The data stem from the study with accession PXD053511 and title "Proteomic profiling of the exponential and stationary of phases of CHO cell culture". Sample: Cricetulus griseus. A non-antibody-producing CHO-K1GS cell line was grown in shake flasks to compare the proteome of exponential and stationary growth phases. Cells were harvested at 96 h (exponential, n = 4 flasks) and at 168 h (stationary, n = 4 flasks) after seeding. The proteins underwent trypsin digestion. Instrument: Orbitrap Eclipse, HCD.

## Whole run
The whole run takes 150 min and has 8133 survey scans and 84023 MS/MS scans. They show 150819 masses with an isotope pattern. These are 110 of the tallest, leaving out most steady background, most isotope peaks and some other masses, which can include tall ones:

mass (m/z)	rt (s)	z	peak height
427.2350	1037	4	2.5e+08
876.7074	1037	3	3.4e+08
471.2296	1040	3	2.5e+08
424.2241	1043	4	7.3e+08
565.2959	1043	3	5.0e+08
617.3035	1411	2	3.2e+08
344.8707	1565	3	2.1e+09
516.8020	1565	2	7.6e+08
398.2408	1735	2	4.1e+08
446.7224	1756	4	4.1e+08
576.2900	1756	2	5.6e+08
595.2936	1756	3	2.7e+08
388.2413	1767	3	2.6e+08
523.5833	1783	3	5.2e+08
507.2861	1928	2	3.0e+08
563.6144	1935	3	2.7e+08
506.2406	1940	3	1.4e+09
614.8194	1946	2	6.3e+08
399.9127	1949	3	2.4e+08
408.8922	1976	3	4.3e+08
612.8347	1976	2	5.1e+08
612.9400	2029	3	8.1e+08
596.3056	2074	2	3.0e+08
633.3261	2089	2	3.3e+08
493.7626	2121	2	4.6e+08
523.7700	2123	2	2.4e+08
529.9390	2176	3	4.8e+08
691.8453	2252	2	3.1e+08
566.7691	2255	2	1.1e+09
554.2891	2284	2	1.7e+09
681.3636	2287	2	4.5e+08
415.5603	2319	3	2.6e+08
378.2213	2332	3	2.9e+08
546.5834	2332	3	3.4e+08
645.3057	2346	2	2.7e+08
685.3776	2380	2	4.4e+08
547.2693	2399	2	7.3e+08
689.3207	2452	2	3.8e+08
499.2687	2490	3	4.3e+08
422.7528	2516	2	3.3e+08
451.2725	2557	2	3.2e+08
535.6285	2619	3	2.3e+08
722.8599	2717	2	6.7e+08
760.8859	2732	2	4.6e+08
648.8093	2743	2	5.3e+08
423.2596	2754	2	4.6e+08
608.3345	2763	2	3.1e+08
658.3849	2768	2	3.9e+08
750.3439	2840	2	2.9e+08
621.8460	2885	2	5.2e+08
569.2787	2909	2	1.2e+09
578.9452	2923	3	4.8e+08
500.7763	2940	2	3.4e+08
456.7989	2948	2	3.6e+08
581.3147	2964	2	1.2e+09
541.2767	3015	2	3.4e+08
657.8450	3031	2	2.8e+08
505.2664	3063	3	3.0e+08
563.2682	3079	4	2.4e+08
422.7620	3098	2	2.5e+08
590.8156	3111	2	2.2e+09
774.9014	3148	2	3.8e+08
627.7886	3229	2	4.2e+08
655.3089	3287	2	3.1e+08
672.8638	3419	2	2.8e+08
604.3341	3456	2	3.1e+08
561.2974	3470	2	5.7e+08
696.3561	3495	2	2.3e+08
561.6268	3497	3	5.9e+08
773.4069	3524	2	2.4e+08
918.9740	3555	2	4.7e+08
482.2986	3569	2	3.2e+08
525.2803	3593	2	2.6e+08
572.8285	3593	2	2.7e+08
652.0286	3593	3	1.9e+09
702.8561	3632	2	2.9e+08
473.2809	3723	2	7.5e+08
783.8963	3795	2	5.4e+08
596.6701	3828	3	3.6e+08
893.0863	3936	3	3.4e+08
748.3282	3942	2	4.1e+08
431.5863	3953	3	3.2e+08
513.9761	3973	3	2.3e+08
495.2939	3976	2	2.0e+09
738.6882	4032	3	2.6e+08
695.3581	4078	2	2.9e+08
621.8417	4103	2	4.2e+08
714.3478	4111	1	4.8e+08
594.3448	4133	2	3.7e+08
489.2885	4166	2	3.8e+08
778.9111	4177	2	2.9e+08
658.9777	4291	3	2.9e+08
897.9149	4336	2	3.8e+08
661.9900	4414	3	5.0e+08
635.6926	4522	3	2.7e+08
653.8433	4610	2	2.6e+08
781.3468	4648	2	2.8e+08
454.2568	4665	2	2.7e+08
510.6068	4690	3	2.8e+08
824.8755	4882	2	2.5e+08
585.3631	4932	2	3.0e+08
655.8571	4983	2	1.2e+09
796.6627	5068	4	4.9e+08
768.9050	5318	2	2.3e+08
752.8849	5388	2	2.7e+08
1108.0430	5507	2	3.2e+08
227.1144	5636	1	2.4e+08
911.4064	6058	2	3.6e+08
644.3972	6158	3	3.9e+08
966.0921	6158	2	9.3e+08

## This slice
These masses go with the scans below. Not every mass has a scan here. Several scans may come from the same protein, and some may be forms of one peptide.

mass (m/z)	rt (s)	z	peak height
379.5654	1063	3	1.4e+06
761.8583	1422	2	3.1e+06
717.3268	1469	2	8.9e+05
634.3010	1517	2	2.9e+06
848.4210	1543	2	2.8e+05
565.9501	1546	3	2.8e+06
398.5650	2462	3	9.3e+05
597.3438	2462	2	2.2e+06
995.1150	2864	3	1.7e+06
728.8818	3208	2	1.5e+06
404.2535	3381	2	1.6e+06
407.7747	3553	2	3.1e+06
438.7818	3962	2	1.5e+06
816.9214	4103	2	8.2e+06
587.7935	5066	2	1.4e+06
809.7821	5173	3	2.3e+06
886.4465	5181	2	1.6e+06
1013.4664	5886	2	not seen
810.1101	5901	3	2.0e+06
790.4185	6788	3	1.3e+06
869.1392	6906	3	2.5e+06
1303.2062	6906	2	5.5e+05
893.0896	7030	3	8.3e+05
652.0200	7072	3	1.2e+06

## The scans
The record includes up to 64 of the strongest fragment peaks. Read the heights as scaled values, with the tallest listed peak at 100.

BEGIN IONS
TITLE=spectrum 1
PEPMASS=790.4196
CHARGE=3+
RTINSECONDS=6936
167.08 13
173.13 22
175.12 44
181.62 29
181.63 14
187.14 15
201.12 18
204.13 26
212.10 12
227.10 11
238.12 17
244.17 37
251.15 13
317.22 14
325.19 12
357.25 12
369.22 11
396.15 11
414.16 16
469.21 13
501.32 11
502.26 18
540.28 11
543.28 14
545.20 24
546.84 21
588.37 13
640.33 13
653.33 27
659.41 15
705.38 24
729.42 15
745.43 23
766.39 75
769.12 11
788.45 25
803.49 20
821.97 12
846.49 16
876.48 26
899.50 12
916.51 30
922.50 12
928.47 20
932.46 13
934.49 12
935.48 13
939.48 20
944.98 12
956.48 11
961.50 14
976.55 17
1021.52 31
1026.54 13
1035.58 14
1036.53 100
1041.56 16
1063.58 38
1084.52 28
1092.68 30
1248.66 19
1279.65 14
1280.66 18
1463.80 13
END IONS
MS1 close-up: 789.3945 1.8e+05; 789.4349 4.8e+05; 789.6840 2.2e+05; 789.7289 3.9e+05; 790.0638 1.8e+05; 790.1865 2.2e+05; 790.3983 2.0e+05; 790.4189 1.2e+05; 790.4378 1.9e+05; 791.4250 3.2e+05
Candidate: no reliable match

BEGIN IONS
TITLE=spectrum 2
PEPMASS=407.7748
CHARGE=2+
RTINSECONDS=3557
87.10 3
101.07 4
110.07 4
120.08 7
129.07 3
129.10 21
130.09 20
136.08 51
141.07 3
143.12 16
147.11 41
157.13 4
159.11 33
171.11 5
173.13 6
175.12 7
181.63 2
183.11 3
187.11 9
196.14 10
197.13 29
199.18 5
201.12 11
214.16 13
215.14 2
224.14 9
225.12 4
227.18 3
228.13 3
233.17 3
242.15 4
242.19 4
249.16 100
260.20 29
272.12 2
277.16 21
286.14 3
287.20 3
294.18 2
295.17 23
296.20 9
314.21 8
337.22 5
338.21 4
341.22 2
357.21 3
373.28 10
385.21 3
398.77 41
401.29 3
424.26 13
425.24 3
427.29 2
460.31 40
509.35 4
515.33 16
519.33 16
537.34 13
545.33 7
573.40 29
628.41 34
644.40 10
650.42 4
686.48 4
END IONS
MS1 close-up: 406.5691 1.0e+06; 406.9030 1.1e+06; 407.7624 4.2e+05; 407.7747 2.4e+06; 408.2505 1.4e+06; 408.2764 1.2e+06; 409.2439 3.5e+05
Candidate: QLLSIIK
Confidence: 0.99
From: Nucleolar protein 11 isoform X5 (Nol11, A0A9J7GB79)
Identified fragments: 101.07 [a1] | 129.10 [y1-H2O] | 130.09 [y1-NH3] | 147.11 [y1] | 214.16 [a2] | 224.14 [b2-H2O] | 225.12 [b2-NH3] | 242.15 [b2] | 242.19 [y2-H2O] | 260.20 [y2] | 287.20 [y5++] | 296.20 [internal LLS-H2O] | 314.21 [internal LLS] | 337.22 [b3-H2O] | 338.21 [b3-NH3] | 373.28 [y3] | 398.77 [parent-H2O++] | 424.26 [b4-H2O] | 425.24 [b4-NH3] | 427.29 [internal LLSI] | 460.31 [y4] | 537.34 [b5-H2O] | 573.40 [y5] | 650.42 [b6-H2O] | 686.48 [y6]

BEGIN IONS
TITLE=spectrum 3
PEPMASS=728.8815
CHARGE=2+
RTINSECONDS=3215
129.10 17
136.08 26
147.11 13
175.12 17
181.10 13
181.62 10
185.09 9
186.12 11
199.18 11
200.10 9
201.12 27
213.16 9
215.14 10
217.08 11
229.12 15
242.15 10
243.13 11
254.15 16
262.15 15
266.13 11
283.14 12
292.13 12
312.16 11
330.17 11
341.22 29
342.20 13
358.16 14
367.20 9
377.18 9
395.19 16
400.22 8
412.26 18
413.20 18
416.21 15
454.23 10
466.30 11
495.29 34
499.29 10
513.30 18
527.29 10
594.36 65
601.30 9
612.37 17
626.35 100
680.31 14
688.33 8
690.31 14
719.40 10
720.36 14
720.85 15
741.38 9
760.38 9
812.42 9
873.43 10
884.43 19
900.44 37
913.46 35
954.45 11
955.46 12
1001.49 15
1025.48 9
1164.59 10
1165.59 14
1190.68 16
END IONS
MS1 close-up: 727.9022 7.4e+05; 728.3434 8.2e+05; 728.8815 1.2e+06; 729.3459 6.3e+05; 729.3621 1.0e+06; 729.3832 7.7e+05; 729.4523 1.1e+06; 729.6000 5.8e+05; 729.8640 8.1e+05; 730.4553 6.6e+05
Candidate: EVTTLTADPPDGIK
Confidence: 0.99
From: E2 ubiquitin-conjugating enzyme (Ube2s, A0A9J7GLM8)
Identified fragments: 129.10 [y1-H2O] | 147.11 [y1] | 201.12 [a2] | 229.12 [b2] | 312.16 [b3-H2O] | 330.17 [b3] | 413.20 [b4-H2O] | 626.35 [y6] | 741.38 [y7] | 812.42 [y8] | 913.46 [y9]

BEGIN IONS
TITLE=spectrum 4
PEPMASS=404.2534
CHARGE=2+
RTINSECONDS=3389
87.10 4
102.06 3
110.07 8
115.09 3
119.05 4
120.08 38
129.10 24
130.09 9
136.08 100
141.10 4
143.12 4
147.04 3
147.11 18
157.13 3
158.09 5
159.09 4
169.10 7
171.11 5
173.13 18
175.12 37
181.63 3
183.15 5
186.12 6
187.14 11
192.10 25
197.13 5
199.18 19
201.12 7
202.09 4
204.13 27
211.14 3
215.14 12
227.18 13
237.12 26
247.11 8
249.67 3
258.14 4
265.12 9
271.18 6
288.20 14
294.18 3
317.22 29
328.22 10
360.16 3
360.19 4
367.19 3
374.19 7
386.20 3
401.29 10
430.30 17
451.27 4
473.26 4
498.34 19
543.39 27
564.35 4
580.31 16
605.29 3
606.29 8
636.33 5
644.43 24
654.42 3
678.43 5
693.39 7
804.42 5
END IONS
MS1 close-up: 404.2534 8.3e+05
Candidate: YTLLLGK
Confidence: 0.99
From: Nucleolar protein 11 isoform X5 (Nol11, A0A9J7GB79)
Identified fragments: 129.10 [y1-H2O] | 130.09 [y1-NH3] | 136.08 [imm(Y)] | 143.12 [internal LG-CO] | 147.11 [y1] | 171.11 [internal LG] | 186.12 [y2-H2O] | 187.14 [internal TL-CO] | 197.13 [internal TL-H2O] | 199.18 [internal LL-CO] | 204.13 [y2] | 215.14 [internal TL] | 227.18 [internal LL] | 237.12 [a2] | 247.11 [b2-H2O] | 265.12 [b2] | 317.22 [y3] | 328.22 [internal TLL] | 360.19 [b3-H2O] | 430.30 [y4] | 543.39 [y5] | 644.43 [y6]

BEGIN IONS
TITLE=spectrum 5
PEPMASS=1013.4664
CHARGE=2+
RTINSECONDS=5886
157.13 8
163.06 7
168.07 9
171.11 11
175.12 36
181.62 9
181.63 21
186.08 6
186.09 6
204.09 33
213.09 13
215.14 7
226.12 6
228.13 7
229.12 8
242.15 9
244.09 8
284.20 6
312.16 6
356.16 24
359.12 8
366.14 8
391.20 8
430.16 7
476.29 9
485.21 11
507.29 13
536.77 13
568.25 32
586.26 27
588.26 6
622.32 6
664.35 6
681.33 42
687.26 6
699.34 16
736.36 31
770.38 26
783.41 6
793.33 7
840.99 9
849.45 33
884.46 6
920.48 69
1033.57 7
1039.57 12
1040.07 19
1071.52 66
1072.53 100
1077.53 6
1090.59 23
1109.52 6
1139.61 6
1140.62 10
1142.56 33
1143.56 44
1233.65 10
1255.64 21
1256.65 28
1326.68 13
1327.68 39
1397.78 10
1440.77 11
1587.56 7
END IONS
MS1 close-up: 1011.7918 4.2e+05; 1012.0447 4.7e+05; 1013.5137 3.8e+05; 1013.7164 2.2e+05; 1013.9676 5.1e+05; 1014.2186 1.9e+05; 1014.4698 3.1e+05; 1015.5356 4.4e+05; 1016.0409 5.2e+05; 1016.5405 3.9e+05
Candidate: unknown

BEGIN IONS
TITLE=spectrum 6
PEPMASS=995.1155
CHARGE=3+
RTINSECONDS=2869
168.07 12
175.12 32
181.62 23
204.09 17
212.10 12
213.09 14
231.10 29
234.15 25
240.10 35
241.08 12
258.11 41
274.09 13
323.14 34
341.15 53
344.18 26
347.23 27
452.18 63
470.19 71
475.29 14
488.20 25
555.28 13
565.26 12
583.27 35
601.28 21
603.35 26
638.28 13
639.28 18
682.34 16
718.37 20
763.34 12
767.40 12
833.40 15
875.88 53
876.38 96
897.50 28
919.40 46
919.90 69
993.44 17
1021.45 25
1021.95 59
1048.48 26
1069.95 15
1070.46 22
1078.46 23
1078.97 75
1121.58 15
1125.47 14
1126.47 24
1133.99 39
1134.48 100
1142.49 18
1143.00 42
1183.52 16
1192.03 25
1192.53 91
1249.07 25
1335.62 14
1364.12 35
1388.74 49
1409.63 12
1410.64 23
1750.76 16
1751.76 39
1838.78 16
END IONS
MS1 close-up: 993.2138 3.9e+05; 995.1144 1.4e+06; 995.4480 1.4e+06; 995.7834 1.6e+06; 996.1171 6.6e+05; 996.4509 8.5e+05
Candidate: EQTEIVQNGFSPEDNSC[+57.0215]SKDDQQLSK
Confidence: 0.99
From: Nucleolar protein 11 isoform X5 (Nol11, A0A9J7GB79)
Identified fragments: 234.15 [y2] | 240.10 [b2-H2O] | 241.08 [b2-NH3] | 258.11 [b2] | 341.15 [b3-H2O] | 344.18 [internal TEI] | 347.23 [y3] | 470.19 [b4-H2O] | 475.29 [y4] | 488.20 [b4] | 583.27 [b5-H2O] | 601.28 [b5] | 603.35 [y5] | 682.34 [b6-H2O] | 718.37 [y6] | 833.40 [y7] | 875.88 [y15++] | 876.38 [y15++ isotope] | 919.40 [y16++] | 919.90 [y16++ isotope] | 1021.45 [y18++] | 1021.95 [y18++ isotope] | 1069.95 [y19-NH3++] | 1070.46 [y19-NH3++ isotope] | 1078.46 [y19++] | 1133.99 [y20-NH3++] | 1134.48 [y20-NH3++ isotope] | 1142.49 [y20++] | 1143.00 [y20++ isotope] | 1183.52 [y21-NH3++] | 1192.03 [y21++] | 1409.63 [y12] | 1750.76 [y15]

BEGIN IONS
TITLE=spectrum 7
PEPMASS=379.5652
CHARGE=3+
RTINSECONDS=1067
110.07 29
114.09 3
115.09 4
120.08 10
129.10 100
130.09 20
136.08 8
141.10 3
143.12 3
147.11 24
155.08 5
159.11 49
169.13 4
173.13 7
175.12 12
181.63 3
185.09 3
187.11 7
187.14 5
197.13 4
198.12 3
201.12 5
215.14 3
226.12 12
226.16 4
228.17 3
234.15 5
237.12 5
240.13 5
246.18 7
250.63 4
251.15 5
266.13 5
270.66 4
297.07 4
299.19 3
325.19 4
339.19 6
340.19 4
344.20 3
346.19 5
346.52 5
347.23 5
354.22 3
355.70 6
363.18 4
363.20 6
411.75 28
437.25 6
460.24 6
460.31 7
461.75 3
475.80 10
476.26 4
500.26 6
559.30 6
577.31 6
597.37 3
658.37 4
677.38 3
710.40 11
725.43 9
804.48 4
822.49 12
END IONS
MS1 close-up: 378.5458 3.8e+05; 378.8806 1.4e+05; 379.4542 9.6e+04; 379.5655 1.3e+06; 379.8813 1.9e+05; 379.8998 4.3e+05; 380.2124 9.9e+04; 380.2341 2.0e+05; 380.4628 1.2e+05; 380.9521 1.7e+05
Candidate: AVLGQAHISLK
Confidence: 0.90
From: Activity-regulated cytoskeleton-associated protein (I79_020045, G3I912)
Identified fragments: 110.07 [imm(H)] | 129.10 [y1-H2O] | 130.09 [y1-NH3] | 143.12 [a2] | 147.11 [y1] | 299.19 [y5++] | 339.19 [b7++] | 347.23 [y3] | 460.31 [y4] | 597.37 [y5] | 677.38 [b7]

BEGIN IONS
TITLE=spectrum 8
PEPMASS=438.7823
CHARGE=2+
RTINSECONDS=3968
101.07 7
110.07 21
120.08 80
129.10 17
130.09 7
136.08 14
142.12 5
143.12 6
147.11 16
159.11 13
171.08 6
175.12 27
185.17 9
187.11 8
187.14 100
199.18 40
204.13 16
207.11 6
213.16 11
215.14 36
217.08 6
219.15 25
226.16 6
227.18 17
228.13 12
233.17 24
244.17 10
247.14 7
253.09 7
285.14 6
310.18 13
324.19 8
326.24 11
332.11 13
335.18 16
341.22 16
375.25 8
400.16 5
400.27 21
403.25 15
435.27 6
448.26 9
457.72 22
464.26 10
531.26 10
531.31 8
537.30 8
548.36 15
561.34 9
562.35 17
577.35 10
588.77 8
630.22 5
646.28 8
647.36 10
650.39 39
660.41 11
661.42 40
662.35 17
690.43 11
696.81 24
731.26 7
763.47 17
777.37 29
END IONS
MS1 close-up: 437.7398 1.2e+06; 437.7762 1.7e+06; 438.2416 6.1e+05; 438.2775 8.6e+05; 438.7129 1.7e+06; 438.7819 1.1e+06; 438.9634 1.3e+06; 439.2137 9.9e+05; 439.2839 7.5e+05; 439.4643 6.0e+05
Candidate: LLLNLYK
Confidence: 0.95
From: Nucleolar protein 11 isoform X5 (Nol11, A0A9J7GB79)
Identified fragments: 129.10 [y1-H2O] | 130.09 [y1-NH3] | 136.08 [imm(Y)] | 147.11 [y1] | 199.18 [a2] | 227.18 [b2] | 310.18 [y2] | 537.30 [y4] | 650.39 [y5] | 763.47 [y6]
Another precursor seems to contribute: TLVLLMGK (2+), giving 204.13 [y2] | 215.14 [b2] | 335.18 [y3] | 448.26 [y4] | 561.34 [y5] | 660.41 [y6]

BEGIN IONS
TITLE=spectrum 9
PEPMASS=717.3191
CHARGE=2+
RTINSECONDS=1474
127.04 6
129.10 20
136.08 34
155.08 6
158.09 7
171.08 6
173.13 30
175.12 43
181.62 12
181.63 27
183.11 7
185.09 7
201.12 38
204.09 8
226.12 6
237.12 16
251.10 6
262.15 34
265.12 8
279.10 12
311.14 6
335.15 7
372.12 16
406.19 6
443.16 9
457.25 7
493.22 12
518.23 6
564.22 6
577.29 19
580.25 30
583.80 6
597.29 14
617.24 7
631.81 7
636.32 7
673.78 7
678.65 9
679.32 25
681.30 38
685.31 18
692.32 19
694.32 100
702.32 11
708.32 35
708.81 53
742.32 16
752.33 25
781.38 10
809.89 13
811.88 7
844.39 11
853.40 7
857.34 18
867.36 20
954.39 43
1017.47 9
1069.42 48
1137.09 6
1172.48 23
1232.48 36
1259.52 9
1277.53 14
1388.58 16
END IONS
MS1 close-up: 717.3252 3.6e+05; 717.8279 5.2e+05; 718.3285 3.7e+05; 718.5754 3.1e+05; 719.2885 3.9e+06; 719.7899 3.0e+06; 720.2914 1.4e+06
Candidate: RGYSYDDSVESR
Confidence: 0.90
From: Pre-mRNA-splicing factor CWC22 homolog (Cwc22, A0A8C2MGD7)
Identified fragments: 136.08 [imm(Y)] | 158.09 [y1-NH3] | 175.12 [y1] | 262.15 [y2] | 577.29 [y5] | 692.32 [y6] | 708.32 [parent-H2O++] | 708.81 [parent-NH3++] | 742.32 [b6] | 857.34 [b7] | 1172.48 [b10] | 1259.52 [b11] | 1277.53 [y11]
Another precursor seems to contribute: VTYDSDATSSAC[+57.0215]R (2+), giving 201.12 [b2] | 335.15 [y2] | 406.19 [y3] | 493.22 [y4] | 580.25 [y5] | 681.30 [y6] | 752.33 [y7] | 867.36 [y8] | 954.39 [y9] | 1069.42 [y10] | 1232.48 [y11]

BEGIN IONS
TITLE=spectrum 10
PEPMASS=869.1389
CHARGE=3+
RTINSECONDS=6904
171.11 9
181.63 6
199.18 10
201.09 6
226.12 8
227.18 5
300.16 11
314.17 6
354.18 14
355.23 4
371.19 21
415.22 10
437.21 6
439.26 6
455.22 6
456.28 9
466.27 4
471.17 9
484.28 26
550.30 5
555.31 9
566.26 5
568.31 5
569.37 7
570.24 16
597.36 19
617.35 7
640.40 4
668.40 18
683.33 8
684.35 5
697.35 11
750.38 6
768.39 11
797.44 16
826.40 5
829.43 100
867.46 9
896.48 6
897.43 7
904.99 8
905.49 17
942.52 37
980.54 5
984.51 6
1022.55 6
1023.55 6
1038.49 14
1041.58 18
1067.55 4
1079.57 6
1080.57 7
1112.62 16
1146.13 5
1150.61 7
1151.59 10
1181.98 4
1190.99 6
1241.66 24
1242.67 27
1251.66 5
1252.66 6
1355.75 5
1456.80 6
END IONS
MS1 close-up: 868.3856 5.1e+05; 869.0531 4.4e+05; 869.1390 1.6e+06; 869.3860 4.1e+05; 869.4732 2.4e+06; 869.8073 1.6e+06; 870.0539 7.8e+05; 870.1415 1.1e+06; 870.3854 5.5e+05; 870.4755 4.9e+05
Candidate: GLEALLAEPQQTIEAVIPDEEVIK
Confidence: 0.99
From: Nucleolar protein 11 isoform X5 (Nol11, A0A9J7GB79)
Identified fragments: 171.11 [b2] | 199.18 [internal LL-CO] | 201.09 [internal EA] | 226.12 [internal PQ] | 227.18 [internal LL] | 300.16 [b3] | 314.17 [internal LEA] | 354.18 [internal PQQ] | 371.19 [b4] | 415.22 [y7++] | 455.22 [internal PQQT] | 456.28 [a5] | 466.27 [b5-H2O] | 471.17 [internal PDEE] | 484.28 [b5] | 568.31 [internal PQQTI] | 569.37 [a6] | 570.24 [internal PDEEV] | 597.36 [b6] | 617.35 [y5] | 640.40 [a7] | 668.40 [b7] | 683.33 [internal PDEEVI] | 697.35 [internal PQQTIE] | 797.44 [b8] | 829.43 [y7] | 904.99 [y16++] | 942.52 [y8] | 1022.55 [b10] | 1023.55 [b10 isotope] | 1041.58 [y9] | 1112.62 [y10] | 1150.61 [b11] | 1241.66 [y11] | 1242.67 [y11 isotope] | 1251.66 [b12] | 1252.66 [b12 isotope]

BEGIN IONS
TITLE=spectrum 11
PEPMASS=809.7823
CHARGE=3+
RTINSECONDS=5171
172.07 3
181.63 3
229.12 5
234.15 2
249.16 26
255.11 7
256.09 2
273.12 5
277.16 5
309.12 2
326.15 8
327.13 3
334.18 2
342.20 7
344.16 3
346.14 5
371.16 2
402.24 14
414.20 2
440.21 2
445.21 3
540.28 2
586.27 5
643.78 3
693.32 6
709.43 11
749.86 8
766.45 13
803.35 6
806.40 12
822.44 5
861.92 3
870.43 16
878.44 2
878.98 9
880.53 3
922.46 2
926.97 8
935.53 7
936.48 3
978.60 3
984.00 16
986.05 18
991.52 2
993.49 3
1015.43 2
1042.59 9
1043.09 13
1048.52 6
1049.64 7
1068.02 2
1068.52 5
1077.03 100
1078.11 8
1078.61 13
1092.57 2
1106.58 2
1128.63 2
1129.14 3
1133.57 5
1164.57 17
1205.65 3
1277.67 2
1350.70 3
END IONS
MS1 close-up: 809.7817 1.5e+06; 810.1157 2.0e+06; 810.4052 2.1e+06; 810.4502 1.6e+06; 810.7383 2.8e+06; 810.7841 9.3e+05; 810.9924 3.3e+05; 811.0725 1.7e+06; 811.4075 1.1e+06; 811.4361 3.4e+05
Candidate: NGTALTILDQDHVAVLGPPLPASK
Confidence: 0.99
From: Nucleolar protein 11 isoform X5 (Nol11, A0A9J7GB79)
Identified fragments: 172.07 [b2] | 234.15 [y2] | 249.16 [y5-H2O++] | 255.11 [b3-H2O] | 256.09 [b3-NH3] | 273.12 [b3] | 326.15 [b4-H2O] | 327.13 [b4-NH3] | 342.20 [internal ILD] | 344.16 [b4] | 402.24 [y4] | 440.21 [b5-NH3] | 540.28 [b6-H2O] | 709.43 [y7] | 766.45 [y8] | 822.44 [y16++] | 878.98 [y17++] | 935.53 [y18++] | 978.60 [y10] | 986.05 [y19++] | 1042.59 [y20++] | 1043.09 [y20++ isotope] | 1049.64 [y11] | 1078.11 [y21++] | 1078.61 [y21++ isotope] | 1128.63 [y22++] | 1129.14 [y22++ isotope]

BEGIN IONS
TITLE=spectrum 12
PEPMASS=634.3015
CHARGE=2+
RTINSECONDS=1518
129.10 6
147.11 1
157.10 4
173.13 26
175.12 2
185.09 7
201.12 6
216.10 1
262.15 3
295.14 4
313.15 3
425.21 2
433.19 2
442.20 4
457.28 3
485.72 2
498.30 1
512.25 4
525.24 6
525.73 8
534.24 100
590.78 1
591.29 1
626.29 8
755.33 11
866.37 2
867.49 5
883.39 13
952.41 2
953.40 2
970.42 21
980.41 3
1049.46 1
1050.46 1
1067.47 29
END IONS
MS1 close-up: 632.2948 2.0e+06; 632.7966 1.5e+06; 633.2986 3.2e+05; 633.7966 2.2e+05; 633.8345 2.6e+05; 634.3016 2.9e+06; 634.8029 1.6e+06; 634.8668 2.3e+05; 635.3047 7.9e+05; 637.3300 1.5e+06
Candidate: SLPSQENSYSR
Confidence: 0.99
From: Pre-mRNA-splicing factor CWC22 homolog (Cwc22, A0A8C2MGD7)
Identified fragments: 157.10 [internal PS-CO] | 173.13 [a2] | 175.12 [y1] | 185.09 [internal PS] | 201.12 [b2] | 216.10 [internal SQ] | 262.15 [y2] | 295.14 [internal PSQ-H2O] | 313.15 [internal PSQ] | 425.21 [y3] | 433.19 [y7-H2O++] | 442.20 [y7++] | 485.72 [y8++] | 512.25 [y4] | 525.24 [y9-H2O++] | 525.73 [y9-NH3++] | 534.24 [y9++] | 590.78 [y10++] | 591.29 [y10++ isotope] | 626.29 [y5] | 755.33 [y6] | 866.37 [y7-NH3] | 883.39 [y7] | 952.41 [y8-H2O] | 953.40 [y8-NH3] | 970.42 [y8] | 1049.46 [y9-H2O] | 1050.46 [y9-NH3] | 1067.47 [y9]

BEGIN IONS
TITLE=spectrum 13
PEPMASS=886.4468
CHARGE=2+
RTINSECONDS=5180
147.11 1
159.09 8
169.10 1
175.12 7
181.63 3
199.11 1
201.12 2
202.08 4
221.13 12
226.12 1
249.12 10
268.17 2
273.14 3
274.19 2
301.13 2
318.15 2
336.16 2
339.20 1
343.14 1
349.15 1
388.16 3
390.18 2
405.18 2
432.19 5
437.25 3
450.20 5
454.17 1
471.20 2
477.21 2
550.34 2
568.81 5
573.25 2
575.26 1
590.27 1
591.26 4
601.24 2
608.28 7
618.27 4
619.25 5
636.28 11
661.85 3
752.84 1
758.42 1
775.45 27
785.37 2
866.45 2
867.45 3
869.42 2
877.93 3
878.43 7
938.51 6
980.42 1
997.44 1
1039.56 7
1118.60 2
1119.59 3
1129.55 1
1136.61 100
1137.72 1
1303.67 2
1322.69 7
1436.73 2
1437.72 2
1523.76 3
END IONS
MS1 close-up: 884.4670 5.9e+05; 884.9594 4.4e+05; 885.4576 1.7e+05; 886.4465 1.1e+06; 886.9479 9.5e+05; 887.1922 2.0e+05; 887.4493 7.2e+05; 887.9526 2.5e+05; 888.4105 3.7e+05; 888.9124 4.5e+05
Candidate: TFSNWPTYPQLYVR
Confidence: 0.99
From: Glutaredoxin-3 (Glrx3, A0A8C2MFP7)
Identified fragments: 159.09 [imm(W)] | 175.12 [y1] | 199.11 [internal PT] | 202.08 [internal SN] | 221.13 [a2] | 226.12 [internal PQ] | 249.12 [b2] | 273.14 [internal NW-CO] | 274.19 [y2] | 301.13 [internal NW] | 318.15 [b3-H2O] | 336.16 [b3] | 339.20 [internal PQL] | 349.15 [internal FSN] | 388.16 [internal SNW] | 432.19 [b4-H2O] | 437.25 [y3] | 450.20 [b4] | 550.34 [y4] | 568.81 [y9++] | 608.28 [a5] | 618.27 [b5-H2O] | 619.25 [b5-NH3] | 636.28 [b5] | 661.85 [y10++] | 758.42 [y6-NH3] | 775.45 [y6] | 877.93 [parent-NH3++] | 878.43 [parent-NH3++ isotope] | 938.51 [y7] | 980.42 [b8-NH3] | 997.44 [b8] | 1039.56 [y8] | 1118.60 [y9-H2O] | 1119.59 [y9-NH3] | 1136.61 [y9] | 1322.69 [y10] | 1436.73 [y11] | 1437.72 [y11 isotope] | 1523.76 [y12]

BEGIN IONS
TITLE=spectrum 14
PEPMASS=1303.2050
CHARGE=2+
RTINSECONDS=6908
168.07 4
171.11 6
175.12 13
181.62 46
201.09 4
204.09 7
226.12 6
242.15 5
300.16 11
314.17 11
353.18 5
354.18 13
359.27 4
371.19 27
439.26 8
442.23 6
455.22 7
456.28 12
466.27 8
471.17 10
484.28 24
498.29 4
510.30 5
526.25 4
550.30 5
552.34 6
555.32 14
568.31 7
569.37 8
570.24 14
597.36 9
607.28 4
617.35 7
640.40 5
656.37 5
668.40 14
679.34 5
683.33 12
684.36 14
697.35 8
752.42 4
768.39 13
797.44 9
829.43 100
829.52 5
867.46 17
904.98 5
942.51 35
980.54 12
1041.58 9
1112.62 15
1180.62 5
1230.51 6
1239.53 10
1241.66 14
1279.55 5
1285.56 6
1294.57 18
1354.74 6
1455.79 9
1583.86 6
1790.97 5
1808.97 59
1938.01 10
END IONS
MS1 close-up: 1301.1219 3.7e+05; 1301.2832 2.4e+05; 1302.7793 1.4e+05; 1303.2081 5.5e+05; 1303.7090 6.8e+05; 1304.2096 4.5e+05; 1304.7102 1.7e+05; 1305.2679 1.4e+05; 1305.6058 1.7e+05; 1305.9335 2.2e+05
The same neutral mass as scan 10, in a different charge state and at about the same time. The peaks in common include that scan's b7, b8, y5, y7, y8, y9, y10 and y11.
Candidate: GLEALLAEPQQTIEAVIPDEEVIK
Confidence: 0.99
From: Nucleolar protein 11 isoform X5 (Nol11, A0A9J7GB79)
Identified fragments: 171.11 [b2] | 201.09 [internal EA] | 226.12 [internal PQ] | 300.16 [b3] | 314.17 [internal LEA] | 353.18 [b4-H2O] | 354.18 [internal PQQ] | 359.27 [y3] | 371.19 [b4] | 456.28 [a5] | 466.27 [b5-H2O] | 471.17 [internal PDEE] | 484.28 [b5] | 568.31 [internal PQQTI] | 569.37 [a6] | 570.24 [internal PDEEV] | 597.36 [b6] | 617.35 [y5] | 640.40 [a7] | 668.40 [b7] | 683.33 [internal PDEEVI] | 697.35 [internal PQQTIE] | 797.44 [b8] | 829.43 [y7] | 942.51 [y8] | 1041.58 [y9] | 1112.62 [y10] | 1241.66 [y11] | 1354.74 [y12] | 1455.79 [y13] | 1583.86 [y14] | 1790.97 [y16-H2O] | 1808.97 [y16] | 1938.01 [y17]

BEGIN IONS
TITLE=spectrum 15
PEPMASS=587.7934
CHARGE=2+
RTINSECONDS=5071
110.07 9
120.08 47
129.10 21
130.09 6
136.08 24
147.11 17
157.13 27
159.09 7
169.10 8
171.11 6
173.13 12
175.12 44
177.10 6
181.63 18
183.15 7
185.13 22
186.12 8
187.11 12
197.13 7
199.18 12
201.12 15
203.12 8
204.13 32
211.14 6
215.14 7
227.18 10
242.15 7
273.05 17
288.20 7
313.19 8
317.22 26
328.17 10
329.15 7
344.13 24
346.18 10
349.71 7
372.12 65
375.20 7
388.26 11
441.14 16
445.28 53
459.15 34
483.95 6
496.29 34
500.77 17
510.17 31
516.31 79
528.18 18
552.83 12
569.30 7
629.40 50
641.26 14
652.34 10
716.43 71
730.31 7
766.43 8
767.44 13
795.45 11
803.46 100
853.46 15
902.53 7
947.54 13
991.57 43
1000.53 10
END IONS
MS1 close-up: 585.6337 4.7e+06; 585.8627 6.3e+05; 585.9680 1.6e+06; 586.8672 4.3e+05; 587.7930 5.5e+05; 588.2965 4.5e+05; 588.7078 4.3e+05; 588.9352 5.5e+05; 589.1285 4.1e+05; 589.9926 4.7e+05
Candidate: C[+39.9949]EVSSLAGALGK
Confidence: 0.75
From: Nucleolar protein 11 isoform X5 (Nol11, A0A9J7GB79), if the peptide is right
Identified fragments: 129.10 [y1-H2O] | 130.09 [y1-NH3] | 147.11 [y1] | 157.13 [internal LA-CO] | 171.11 [internal LG] | 173.13 [internal SL-CO] | 185.13 [internal LA] | 186.12 [y2-H2O] | 187.11 [y2-NH3] | 201.12 [internal SL] | 204.13 [y2] | 242.15 [internal LAG] | 273.05 [b2] | 313.19 [internal LAGA] | 317.22 [y3] | 344.13 [a3] | 349.71 [y8-H2O++] | 372.12 [b3] | 388.26 [y4] | 441.14 [b4-H2O] | 445.28 [y5] | 459.15 [b4] | 516.31 [y6] | 528.18 [b5-H2O] | 629.40 [y7] | 641.26 [b6-H2O] | 716.43 [y8] | 730.31 [b7] | 803.46 [y9] | 902.53 [y10]

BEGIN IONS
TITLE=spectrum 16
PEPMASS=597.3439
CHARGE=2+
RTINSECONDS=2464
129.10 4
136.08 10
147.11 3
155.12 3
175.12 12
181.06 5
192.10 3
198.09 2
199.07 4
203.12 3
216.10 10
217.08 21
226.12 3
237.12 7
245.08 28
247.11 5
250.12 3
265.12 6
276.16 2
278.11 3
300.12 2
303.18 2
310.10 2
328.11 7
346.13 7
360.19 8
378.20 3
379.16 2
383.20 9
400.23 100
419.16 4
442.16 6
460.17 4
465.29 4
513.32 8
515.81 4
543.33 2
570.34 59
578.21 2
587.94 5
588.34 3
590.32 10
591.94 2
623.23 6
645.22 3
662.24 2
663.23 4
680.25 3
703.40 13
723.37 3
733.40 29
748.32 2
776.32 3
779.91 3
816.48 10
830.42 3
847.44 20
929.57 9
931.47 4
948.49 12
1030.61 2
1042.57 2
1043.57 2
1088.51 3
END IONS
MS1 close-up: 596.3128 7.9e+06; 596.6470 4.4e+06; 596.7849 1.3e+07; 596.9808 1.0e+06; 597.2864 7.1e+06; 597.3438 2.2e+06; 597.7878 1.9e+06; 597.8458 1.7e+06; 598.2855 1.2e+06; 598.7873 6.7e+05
Compared with scan 4, this peptide measures about 386.18 Da heavier. Recurring here: scan 4's b2 and y1. Shifted by that mass: scan 4's y2 to 590.32 (y5 here), y3 to 703.40 (y6 here), y4 to 816.48 (y7 here), y5 to 929.57 (y8 here), y6 to 1030.61 (y9 here).
Candidate: YTLLLGKEEK
Confidence: 0.99
From: Nucleolar protein 11 isoform X5 (Nol11, A0A9J7GB79)
Identified fragments: 129.10 [y1-H2O] | 136.08 [imm(Y)] | 147.11 [y1] | 237.12 [a2] | 247.11 [b2-H2O] | 265.12 [b2] | 276.16 [y2] | 360.19 [b3-H2O] | 378.20 [b3] | 400.23 [y7-NH3++] | 465.29 [y8++] | 515.81 [y9++] | 588.34 [parent-H2O++] | 590.32 [y5] | 703.40 [y6] | 816.48 [y7] | 929.57 [y8] | 1030.61 [y9]
Another precursor seems to contribute: DETNYGIPQR (2+), giving 175.12 [y1] | 245.08 [b2] | 303.18 [y2] | 346.13 [b3] | 460.17 [b4] | 513.32 [y4] | 570.34 [y5] | 623.23 [b5] | 680.25 [b6] | 733.40 [y6] | 847.44 [y7] | 948.49 [y8]

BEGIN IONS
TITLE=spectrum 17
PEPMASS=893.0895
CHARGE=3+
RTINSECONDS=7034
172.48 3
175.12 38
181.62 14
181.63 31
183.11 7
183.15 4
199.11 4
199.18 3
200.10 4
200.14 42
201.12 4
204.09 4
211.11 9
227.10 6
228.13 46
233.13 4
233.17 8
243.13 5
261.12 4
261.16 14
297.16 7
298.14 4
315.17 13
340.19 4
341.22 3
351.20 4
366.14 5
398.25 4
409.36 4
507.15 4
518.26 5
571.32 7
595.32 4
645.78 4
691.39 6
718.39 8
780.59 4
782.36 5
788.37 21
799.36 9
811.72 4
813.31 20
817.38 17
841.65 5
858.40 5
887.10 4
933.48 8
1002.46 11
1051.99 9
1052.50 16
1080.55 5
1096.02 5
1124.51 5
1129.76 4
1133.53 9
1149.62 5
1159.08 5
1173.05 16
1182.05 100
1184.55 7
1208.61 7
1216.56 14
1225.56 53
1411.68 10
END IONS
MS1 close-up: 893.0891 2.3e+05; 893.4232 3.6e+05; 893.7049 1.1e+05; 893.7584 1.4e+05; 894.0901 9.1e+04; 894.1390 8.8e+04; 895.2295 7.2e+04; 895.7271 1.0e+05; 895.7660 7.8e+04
Candidate: unidentified

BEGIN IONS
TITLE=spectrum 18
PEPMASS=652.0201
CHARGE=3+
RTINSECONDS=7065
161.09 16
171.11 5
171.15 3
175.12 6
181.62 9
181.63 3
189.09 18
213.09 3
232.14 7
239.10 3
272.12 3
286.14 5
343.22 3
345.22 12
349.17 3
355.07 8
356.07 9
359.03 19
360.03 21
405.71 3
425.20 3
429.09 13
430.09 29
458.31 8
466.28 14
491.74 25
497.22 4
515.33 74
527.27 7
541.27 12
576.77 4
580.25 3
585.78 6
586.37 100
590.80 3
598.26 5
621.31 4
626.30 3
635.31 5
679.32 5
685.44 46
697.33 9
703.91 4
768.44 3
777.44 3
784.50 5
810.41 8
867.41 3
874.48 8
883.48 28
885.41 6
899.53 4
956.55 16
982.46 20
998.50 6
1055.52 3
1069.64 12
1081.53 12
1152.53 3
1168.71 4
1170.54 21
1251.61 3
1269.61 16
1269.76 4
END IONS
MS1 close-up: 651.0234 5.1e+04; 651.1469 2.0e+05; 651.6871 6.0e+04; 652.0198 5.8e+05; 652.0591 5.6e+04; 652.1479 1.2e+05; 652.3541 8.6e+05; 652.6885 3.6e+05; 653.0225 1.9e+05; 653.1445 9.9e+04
Candidate: STPDFHTVIGDVVAGLLGR
Confidence: 0.99
From: Nucleolar protein 11 isoform X5 (Nol11, A0A9J7GB79)
Identified fragments: 161.09 [a2] | 171.11 [internal IG] | 175.12 [y1] | 189.09 [b2] | 213.09 [internal PD] | 232.14 [y2] | 272.12 [internal GDV] | 286.14 [b3] | 343.22 [y7++] | 345.22 [y3] | 458.31 [y4] | 497.22 [internal PDFH] | 515.33 [y5] | 576.77 [b11-H2O++] | 585.78 [b11++] | 586.37 [y6] | 598.26 [internal PDFHT] | 626.30 [b12-H2O++] | 635.31 [b12++] | 685.44 [y7] | 697.33 [internal PDFHTV] | 703.91 [y14++] | 768.44 [y15-H2O++] | 777.44 [y15++] | 784.50 [y8] | 874.48 [y17-H2O++] | 883.48 [y17++] | 885.41 [b8] | 899.53 [y9] | 956.55 [y10] | 998.50 [b9] | 1055.52 [b10] | 1069.64 [y11] | 1152.53 [b11-H2O] | 1168.71 [y12] | 1170.54 [b11] | 1251.61 [b12-H2O] | 1269.61 [b12] | 1269.76 [y13]

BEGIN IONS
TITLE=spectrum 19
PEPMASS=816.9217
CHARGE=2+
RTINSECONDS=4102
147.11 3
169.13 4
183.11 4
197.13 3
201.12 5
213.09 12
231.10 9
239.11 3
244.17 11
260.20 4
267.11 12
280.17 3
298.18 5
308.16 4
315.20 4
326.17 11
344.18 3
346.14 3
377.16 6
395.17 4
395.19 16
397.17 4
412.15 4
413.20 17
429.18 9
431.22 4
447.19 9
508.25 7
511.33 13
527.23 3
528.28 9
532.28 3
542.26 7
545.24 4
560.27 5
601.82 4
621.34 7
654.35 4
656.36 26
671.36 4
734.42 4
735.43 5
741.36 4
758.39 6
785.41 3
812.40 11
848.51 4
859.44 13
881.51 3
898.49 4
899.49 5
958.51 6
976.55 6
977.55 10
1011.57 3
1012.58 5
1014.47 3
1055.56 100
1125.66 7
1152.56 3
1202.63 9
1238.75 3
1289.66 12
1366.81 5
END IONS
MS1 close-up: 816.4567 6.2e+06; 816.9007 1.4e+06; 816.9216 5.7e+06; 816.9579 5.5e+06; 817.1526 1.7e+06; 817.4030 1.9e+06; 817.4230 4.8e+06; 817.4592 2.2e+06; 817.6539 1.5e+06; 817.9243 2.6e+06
Candidate: ETISFPVTSC[+57.0215]PVAPK
Confidence: 0.99
From: Nucleolar protein 11 isoform X5 (Nol11, A0A9J7GB79)
Identified fragments: 147.11 [y1] | 169.13 [internal PV-CO] | 183.11 [internal IS-H2O] | 197.13 [internal PV] | 201.12 [internal IS] | 213.09 [b2-H2O] | 231.10 [b2] | 244.17 [y2] | 298.18 [y3-NH3] | 315.20 [y3] | 326.17 [b3-H2O] | 344.18 [b3] | 413.20 [b4-H2O] | 431.22 [b4] | 511.33 [y5] | 528.28 [y10++] | 545.24 [internal PVTSC[+57.0215]] | 560.27 [b5-H2O] | 601.82 [y11++] | 671.36 [y6] | 741.36 [y7-NH3] | 758.39 [y7] | 859.44 [y8] | 958.51 [y9] | 1055.56 [y10] | 1202.63 [y11] | 1289.66 [y12]
Another precursor seems to contribute: HEQILILEPPSDLK (2+), giving 260.20 [y2] | 267.11 [b2] | 395.17 [b3] | 508.25 [b4] | 621.34 [b5] | 656.36 [y6] | 734.42 [b6] | 785.41 [y7] | 898.49 [y8] | 976.55 [b8] | 1011.57 [y9]

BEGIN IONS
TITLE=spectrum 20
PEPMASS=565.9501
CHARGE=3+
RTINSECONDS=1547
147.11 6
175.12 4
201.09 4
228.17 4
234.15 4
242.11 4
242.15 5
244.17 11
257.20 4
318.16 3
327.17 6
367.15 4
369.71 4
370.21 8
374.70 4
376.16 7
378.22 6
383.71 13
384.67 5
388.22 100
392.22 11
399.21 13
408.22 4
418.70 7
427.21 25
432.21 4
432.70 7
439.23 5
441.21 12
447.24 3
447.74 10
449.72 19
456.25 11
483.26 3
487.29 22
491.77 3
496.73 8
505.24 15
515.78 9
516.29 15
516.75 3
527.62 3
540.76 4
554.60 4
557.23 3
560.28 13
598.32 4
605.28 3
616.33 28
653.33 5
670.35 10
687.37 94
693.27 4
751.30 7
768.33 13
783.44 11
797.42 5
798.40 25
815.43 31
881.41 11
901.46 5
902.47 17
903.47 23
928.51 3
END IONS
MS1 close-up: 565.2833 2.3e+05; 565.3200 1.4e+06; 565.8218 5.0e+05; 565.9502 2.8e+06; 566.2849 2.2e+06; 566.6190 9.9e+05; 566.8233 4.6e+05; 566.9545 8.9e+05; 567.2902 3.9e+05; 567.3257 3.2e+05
Candidate: KKS[+79.9663]ETNLQAEVPGSK
Confidence: 0.85
Also possible: KKSET[+79.9663]NLQAEVPGSK 0.10
Too few site-determining ions to place the modification firmly.
From: Nucleolar protein 11 isoform X5 (Nol11, A0A9J7GB79)
Identified fragments for the first candidate: 147.11 [y1] | 201.09 [internal AE] | 234.15 [y2] | 242.11 [internal PGS] | 242.15 [internal LQ] | 257.20 [b2] | 370.21 [y4-H2O] | 376.16 [b6-NH3++] | 384.67 [b6++] | 388.22 [y4] | 392.22 [b7-H3PO4++] | 399.21 [y8-H2O++] | 408.22 [y8++] | 432.21 [b7-H2O++] | 432.70 [b7-NH3++] | 441.21 [b7++] | 456.25 [b8-H3PO4++] | 487.29 [y5] | 491.77 [b9-H3PO4++] | 496.73 [b8-NH3++] | 505.24 [b8++] | 540.76 [b9++] | 560.28 [parent-NH3+++] | 598.32 [y6-H2O] | 605.28 [b10++] | 616.33 [y6] | 670.35 [b6-H3PO4] | 687.37 [y7] | 751.30 [b6-NH3] | 768.33 [b6] | 783.44 [b7-H3PO4] | 797.42 [y8-H2O] | 798.40 [y8-NH3] | 815.43 [y8] | 881.41 [b7] | 928.51 [y9]

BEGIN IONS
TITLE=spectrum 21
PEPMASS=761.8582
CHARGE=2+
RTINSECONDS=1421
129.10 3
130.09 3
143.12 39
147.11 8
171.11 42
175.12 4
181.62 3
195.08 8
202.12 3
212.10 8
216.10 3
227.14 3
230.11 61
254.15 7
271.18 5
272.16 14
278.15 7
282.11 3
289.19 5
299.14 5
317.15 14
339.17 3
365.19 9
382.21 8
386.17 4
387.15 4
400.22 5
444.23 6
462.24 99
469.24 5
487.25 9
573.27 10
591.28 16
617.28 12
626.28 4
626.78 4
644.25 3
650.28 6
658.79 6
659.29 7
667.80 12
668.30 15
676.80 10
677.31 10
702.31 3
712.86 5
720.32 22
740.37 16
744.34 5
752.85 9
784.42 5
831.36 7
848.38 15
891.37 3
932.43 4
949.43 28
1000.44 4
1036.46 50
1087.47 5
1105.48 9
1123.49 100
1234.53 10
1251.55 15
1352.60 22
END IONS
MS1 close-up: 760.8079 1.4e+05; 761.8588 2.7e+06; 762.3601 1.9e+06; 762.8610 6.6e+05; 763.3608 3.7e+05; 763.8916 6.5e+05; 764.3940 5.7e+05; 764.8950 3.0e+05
Candidate: AVTQSSTQEEPSMK
Confidence: 0.99
From: Pre-mRNA-splicing factor CWC22 homolog (Cwc22, A0A8C2MGD7)
Identified fragments: 129.10 [y1-H2O] | 130.09 [y1-NH3] | 143.12 [a2] | 147.11 [y1] | 171.11 [b2] | 202.12 [internal TQ-CO] | 212.10 [internal TQ-H2O] | 216.10 [internal QS] | 230.11 [internal TQ] | 254.15 [b3-H2O] | 272.16 [b3] | 278.15 [y2] | 299.14 [internal TQS-H2O] | 317.15 [internal TQS] | 365.19 [y3] | 382.21 [b4-H2O] | 387.15 [internal QEE] | 400.22 [b4] | 444.23 [y4-H2O] | 462.24 [y4] | 469.24 [b5-H2O] | 487.25 [b5] | 573.27 [y5-H2O] | 591.28 [y5] | 617.28 [y11-H2O++] | 626.28 [y11++] | 626.78 [y11++ isotope] | 667.80 [y12-H2O++] | 668.30 [y12-H2O++ isotope] | 676.80 [y12++] | 677.31 [y12++ isotope] | 702.31 [y6-H2O] | 720.32 [y6] | 752.85 [parent-H2O++] | 831.36 [y7-NH3] | 848.38 [y7] | 932.43 [b9] | 949.43 [y8] | 1036.46 [y9] | 1105.48 [y10-H2O] | 1123.49 [y10] | 1234.53 [y11-NH3] | 1251.55 [y11] | 1352.60 [y12]

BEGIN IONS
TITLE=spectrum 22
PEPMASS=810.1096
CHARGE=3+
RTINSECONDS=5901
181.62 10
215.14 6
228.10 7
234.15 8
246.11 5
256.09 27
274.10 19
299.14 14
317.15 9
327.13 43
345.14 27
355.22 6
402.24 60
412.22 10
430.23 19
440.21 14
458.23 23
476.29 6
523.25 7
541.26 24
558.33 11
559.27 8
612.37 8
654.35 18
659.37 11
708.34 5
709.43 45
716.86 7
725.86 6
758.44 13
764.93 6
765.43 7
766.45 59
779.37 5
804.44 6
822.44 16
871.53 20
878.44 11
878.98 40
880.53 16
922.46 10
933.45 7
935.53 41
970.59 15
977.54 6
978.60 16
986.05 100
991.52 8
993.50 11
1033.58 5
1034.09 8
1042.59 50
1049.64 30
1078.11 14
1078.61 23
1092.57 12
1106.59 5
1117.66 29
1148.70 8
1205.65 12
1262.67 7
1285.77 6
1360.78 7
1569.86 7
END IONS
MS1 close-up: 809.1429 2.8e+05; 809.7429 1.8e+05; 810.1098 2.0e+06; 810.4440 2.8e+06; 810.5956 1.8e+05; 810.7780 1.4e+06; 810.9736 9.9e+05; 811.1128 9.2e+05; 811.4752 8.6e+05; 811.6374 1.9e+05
Relative to scan 11, the neutral mass is about 0.98 Da heavier. The peaks in common include that scan's y10, y11, y16++, y17++, y18++, y19++, y20++ and y21++. Shifted by that mass: that scan's b3 to 274.10, b4 to 345.14.
Candidate: N[+0.9840]GTALTILDQDHVAVLGPPLPASK
Confidence: 0.98
From: Nucleolar protein 11 isoform X5 (Nol11, A0A9J7GB79)
Identified fragments: 215.14 [internal LT] | 234.15 [y2] | 246.11 [a3] | 256.09 [b3-H2O] | 274.10 [b3] | 317.15 [a4] | 327.13 [b4-H2O] | 345.14 [b4] | 355.22 [y7++] | 402.24 [y4] | 430.23 [a5] | 440.21 [b5-H2O] | 458.23 [b5] | 476.29 [internal PPLPA] | 541.26 [b6-H2O] | 559.27 [b6] | 612.37 [y6] | 654.35 [b7-H2O] | 709.43 [y7] | 716.86 [b14-H2O++] | 725.86 [b14++] | 764.93 [y15++] | 765.43 [y15++ isotope] | 766.45 [y8] | 804.44 [parent-NH3+++] | 822.44 [y16++] | 878.98 [y17++] | 935.53 [y18++] | 977.54 [y19-NH3++] | 978.60 [y10] | 986.05 [y19++] | 1033.58 [y20-H2O++] | 1034.09 [y20-NH3++] | 1042.59 [y20++] | 1049.64 [y11] | 1078.11 [y21++] | 1078.61 [y21++ isotope] | 1148.70 [y12] | 1285.77 [y13]

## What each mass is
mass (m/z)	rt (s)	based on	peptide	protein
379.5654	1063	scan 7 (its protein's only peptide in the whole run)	AVLGQAHISLK	Activity-regulated cytoskeleton-associated protein (G3I912) (rests on one peptide)
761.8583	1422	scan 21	AVTQSSTQEEPSMK	Cwc22
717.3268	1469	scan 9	RGYSYDDSVESR	Cwc22
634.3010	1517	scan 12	SLPSQENSYSR	Cwc22
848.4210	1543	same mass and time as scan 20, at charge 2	KKS[+79.9663]ETNLQAEVPGSK (site uncertain)	Nol11
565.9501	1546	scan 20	KKS[+79.9663]ETNLQAEVPGSK (site uncertain)	Nol11
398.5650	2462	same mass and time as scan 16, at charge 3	YTLLLGKEEK	Nol11
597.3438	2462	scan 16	YTLLLGKEEK	Nol11
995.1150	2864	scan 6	EQTEIVQNGFSPEDNSC[+57.0215]SKDDQQLSK	Nol11
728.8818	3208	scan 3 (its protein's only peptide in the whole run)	EVTTLTADPPDGIK	Ube2s (rests on one peptide)
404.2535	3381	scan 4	YTLLLGK	Nol11
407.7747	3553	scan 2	QLLSIIK	Nol11
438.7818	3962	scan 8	LLLNLYK	Nol11
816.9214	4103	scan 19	ETISFPVTSC[+57.0215]PVAPK	Nol11
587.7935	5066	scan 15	C[+39.9949]EVSSLAGALGK (uncertain)	Nol11, if the peptide is right
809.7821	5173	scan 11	NGTALTILDQDHVAVLGPPLPASK	Nol11
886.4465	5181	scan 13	TFSNWPTYPQLYVR	Glrx3
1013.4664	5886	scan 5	not assigned	-
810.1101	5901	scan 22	N[+0.9840]GTALTILDQDHVAVLGPPLPASK	Nol11
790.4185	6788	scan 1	not assigned	-
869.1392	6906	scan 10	GLEALLAEPQQTIEAVIPDEEVIK	Nol11
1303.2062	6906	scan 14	GLEALLAEPQQTIEAVIPDEEVIK	Nol11
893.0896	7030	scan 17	not assigned	-
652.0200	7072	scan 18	STPDFHTVIGDVVAGLLGR	Nol11

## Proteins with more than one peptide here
- Scans 2, 4, 6, 8, 10, 11, 14, 16, 18, 19, 20 and 22: 10 peptides of Nucleolar protein 11 isoform X5 (Nol11, A0A9J7GB79). These scans cover residues 140-163, 201-210, 270-293, 393-414, 432-450, 549-574, 582-596 and 683-689 of its 732 residues. Scan 15 may belong here too.
- Scans 9, 12 and 21: 3 peptides of Pre-mRNA-splicing factor CWC22 homolog (Cwc22, A0A8C2MGD7). These scans cover residues 58-69, 102-115 and 787-797 of its 906 residues.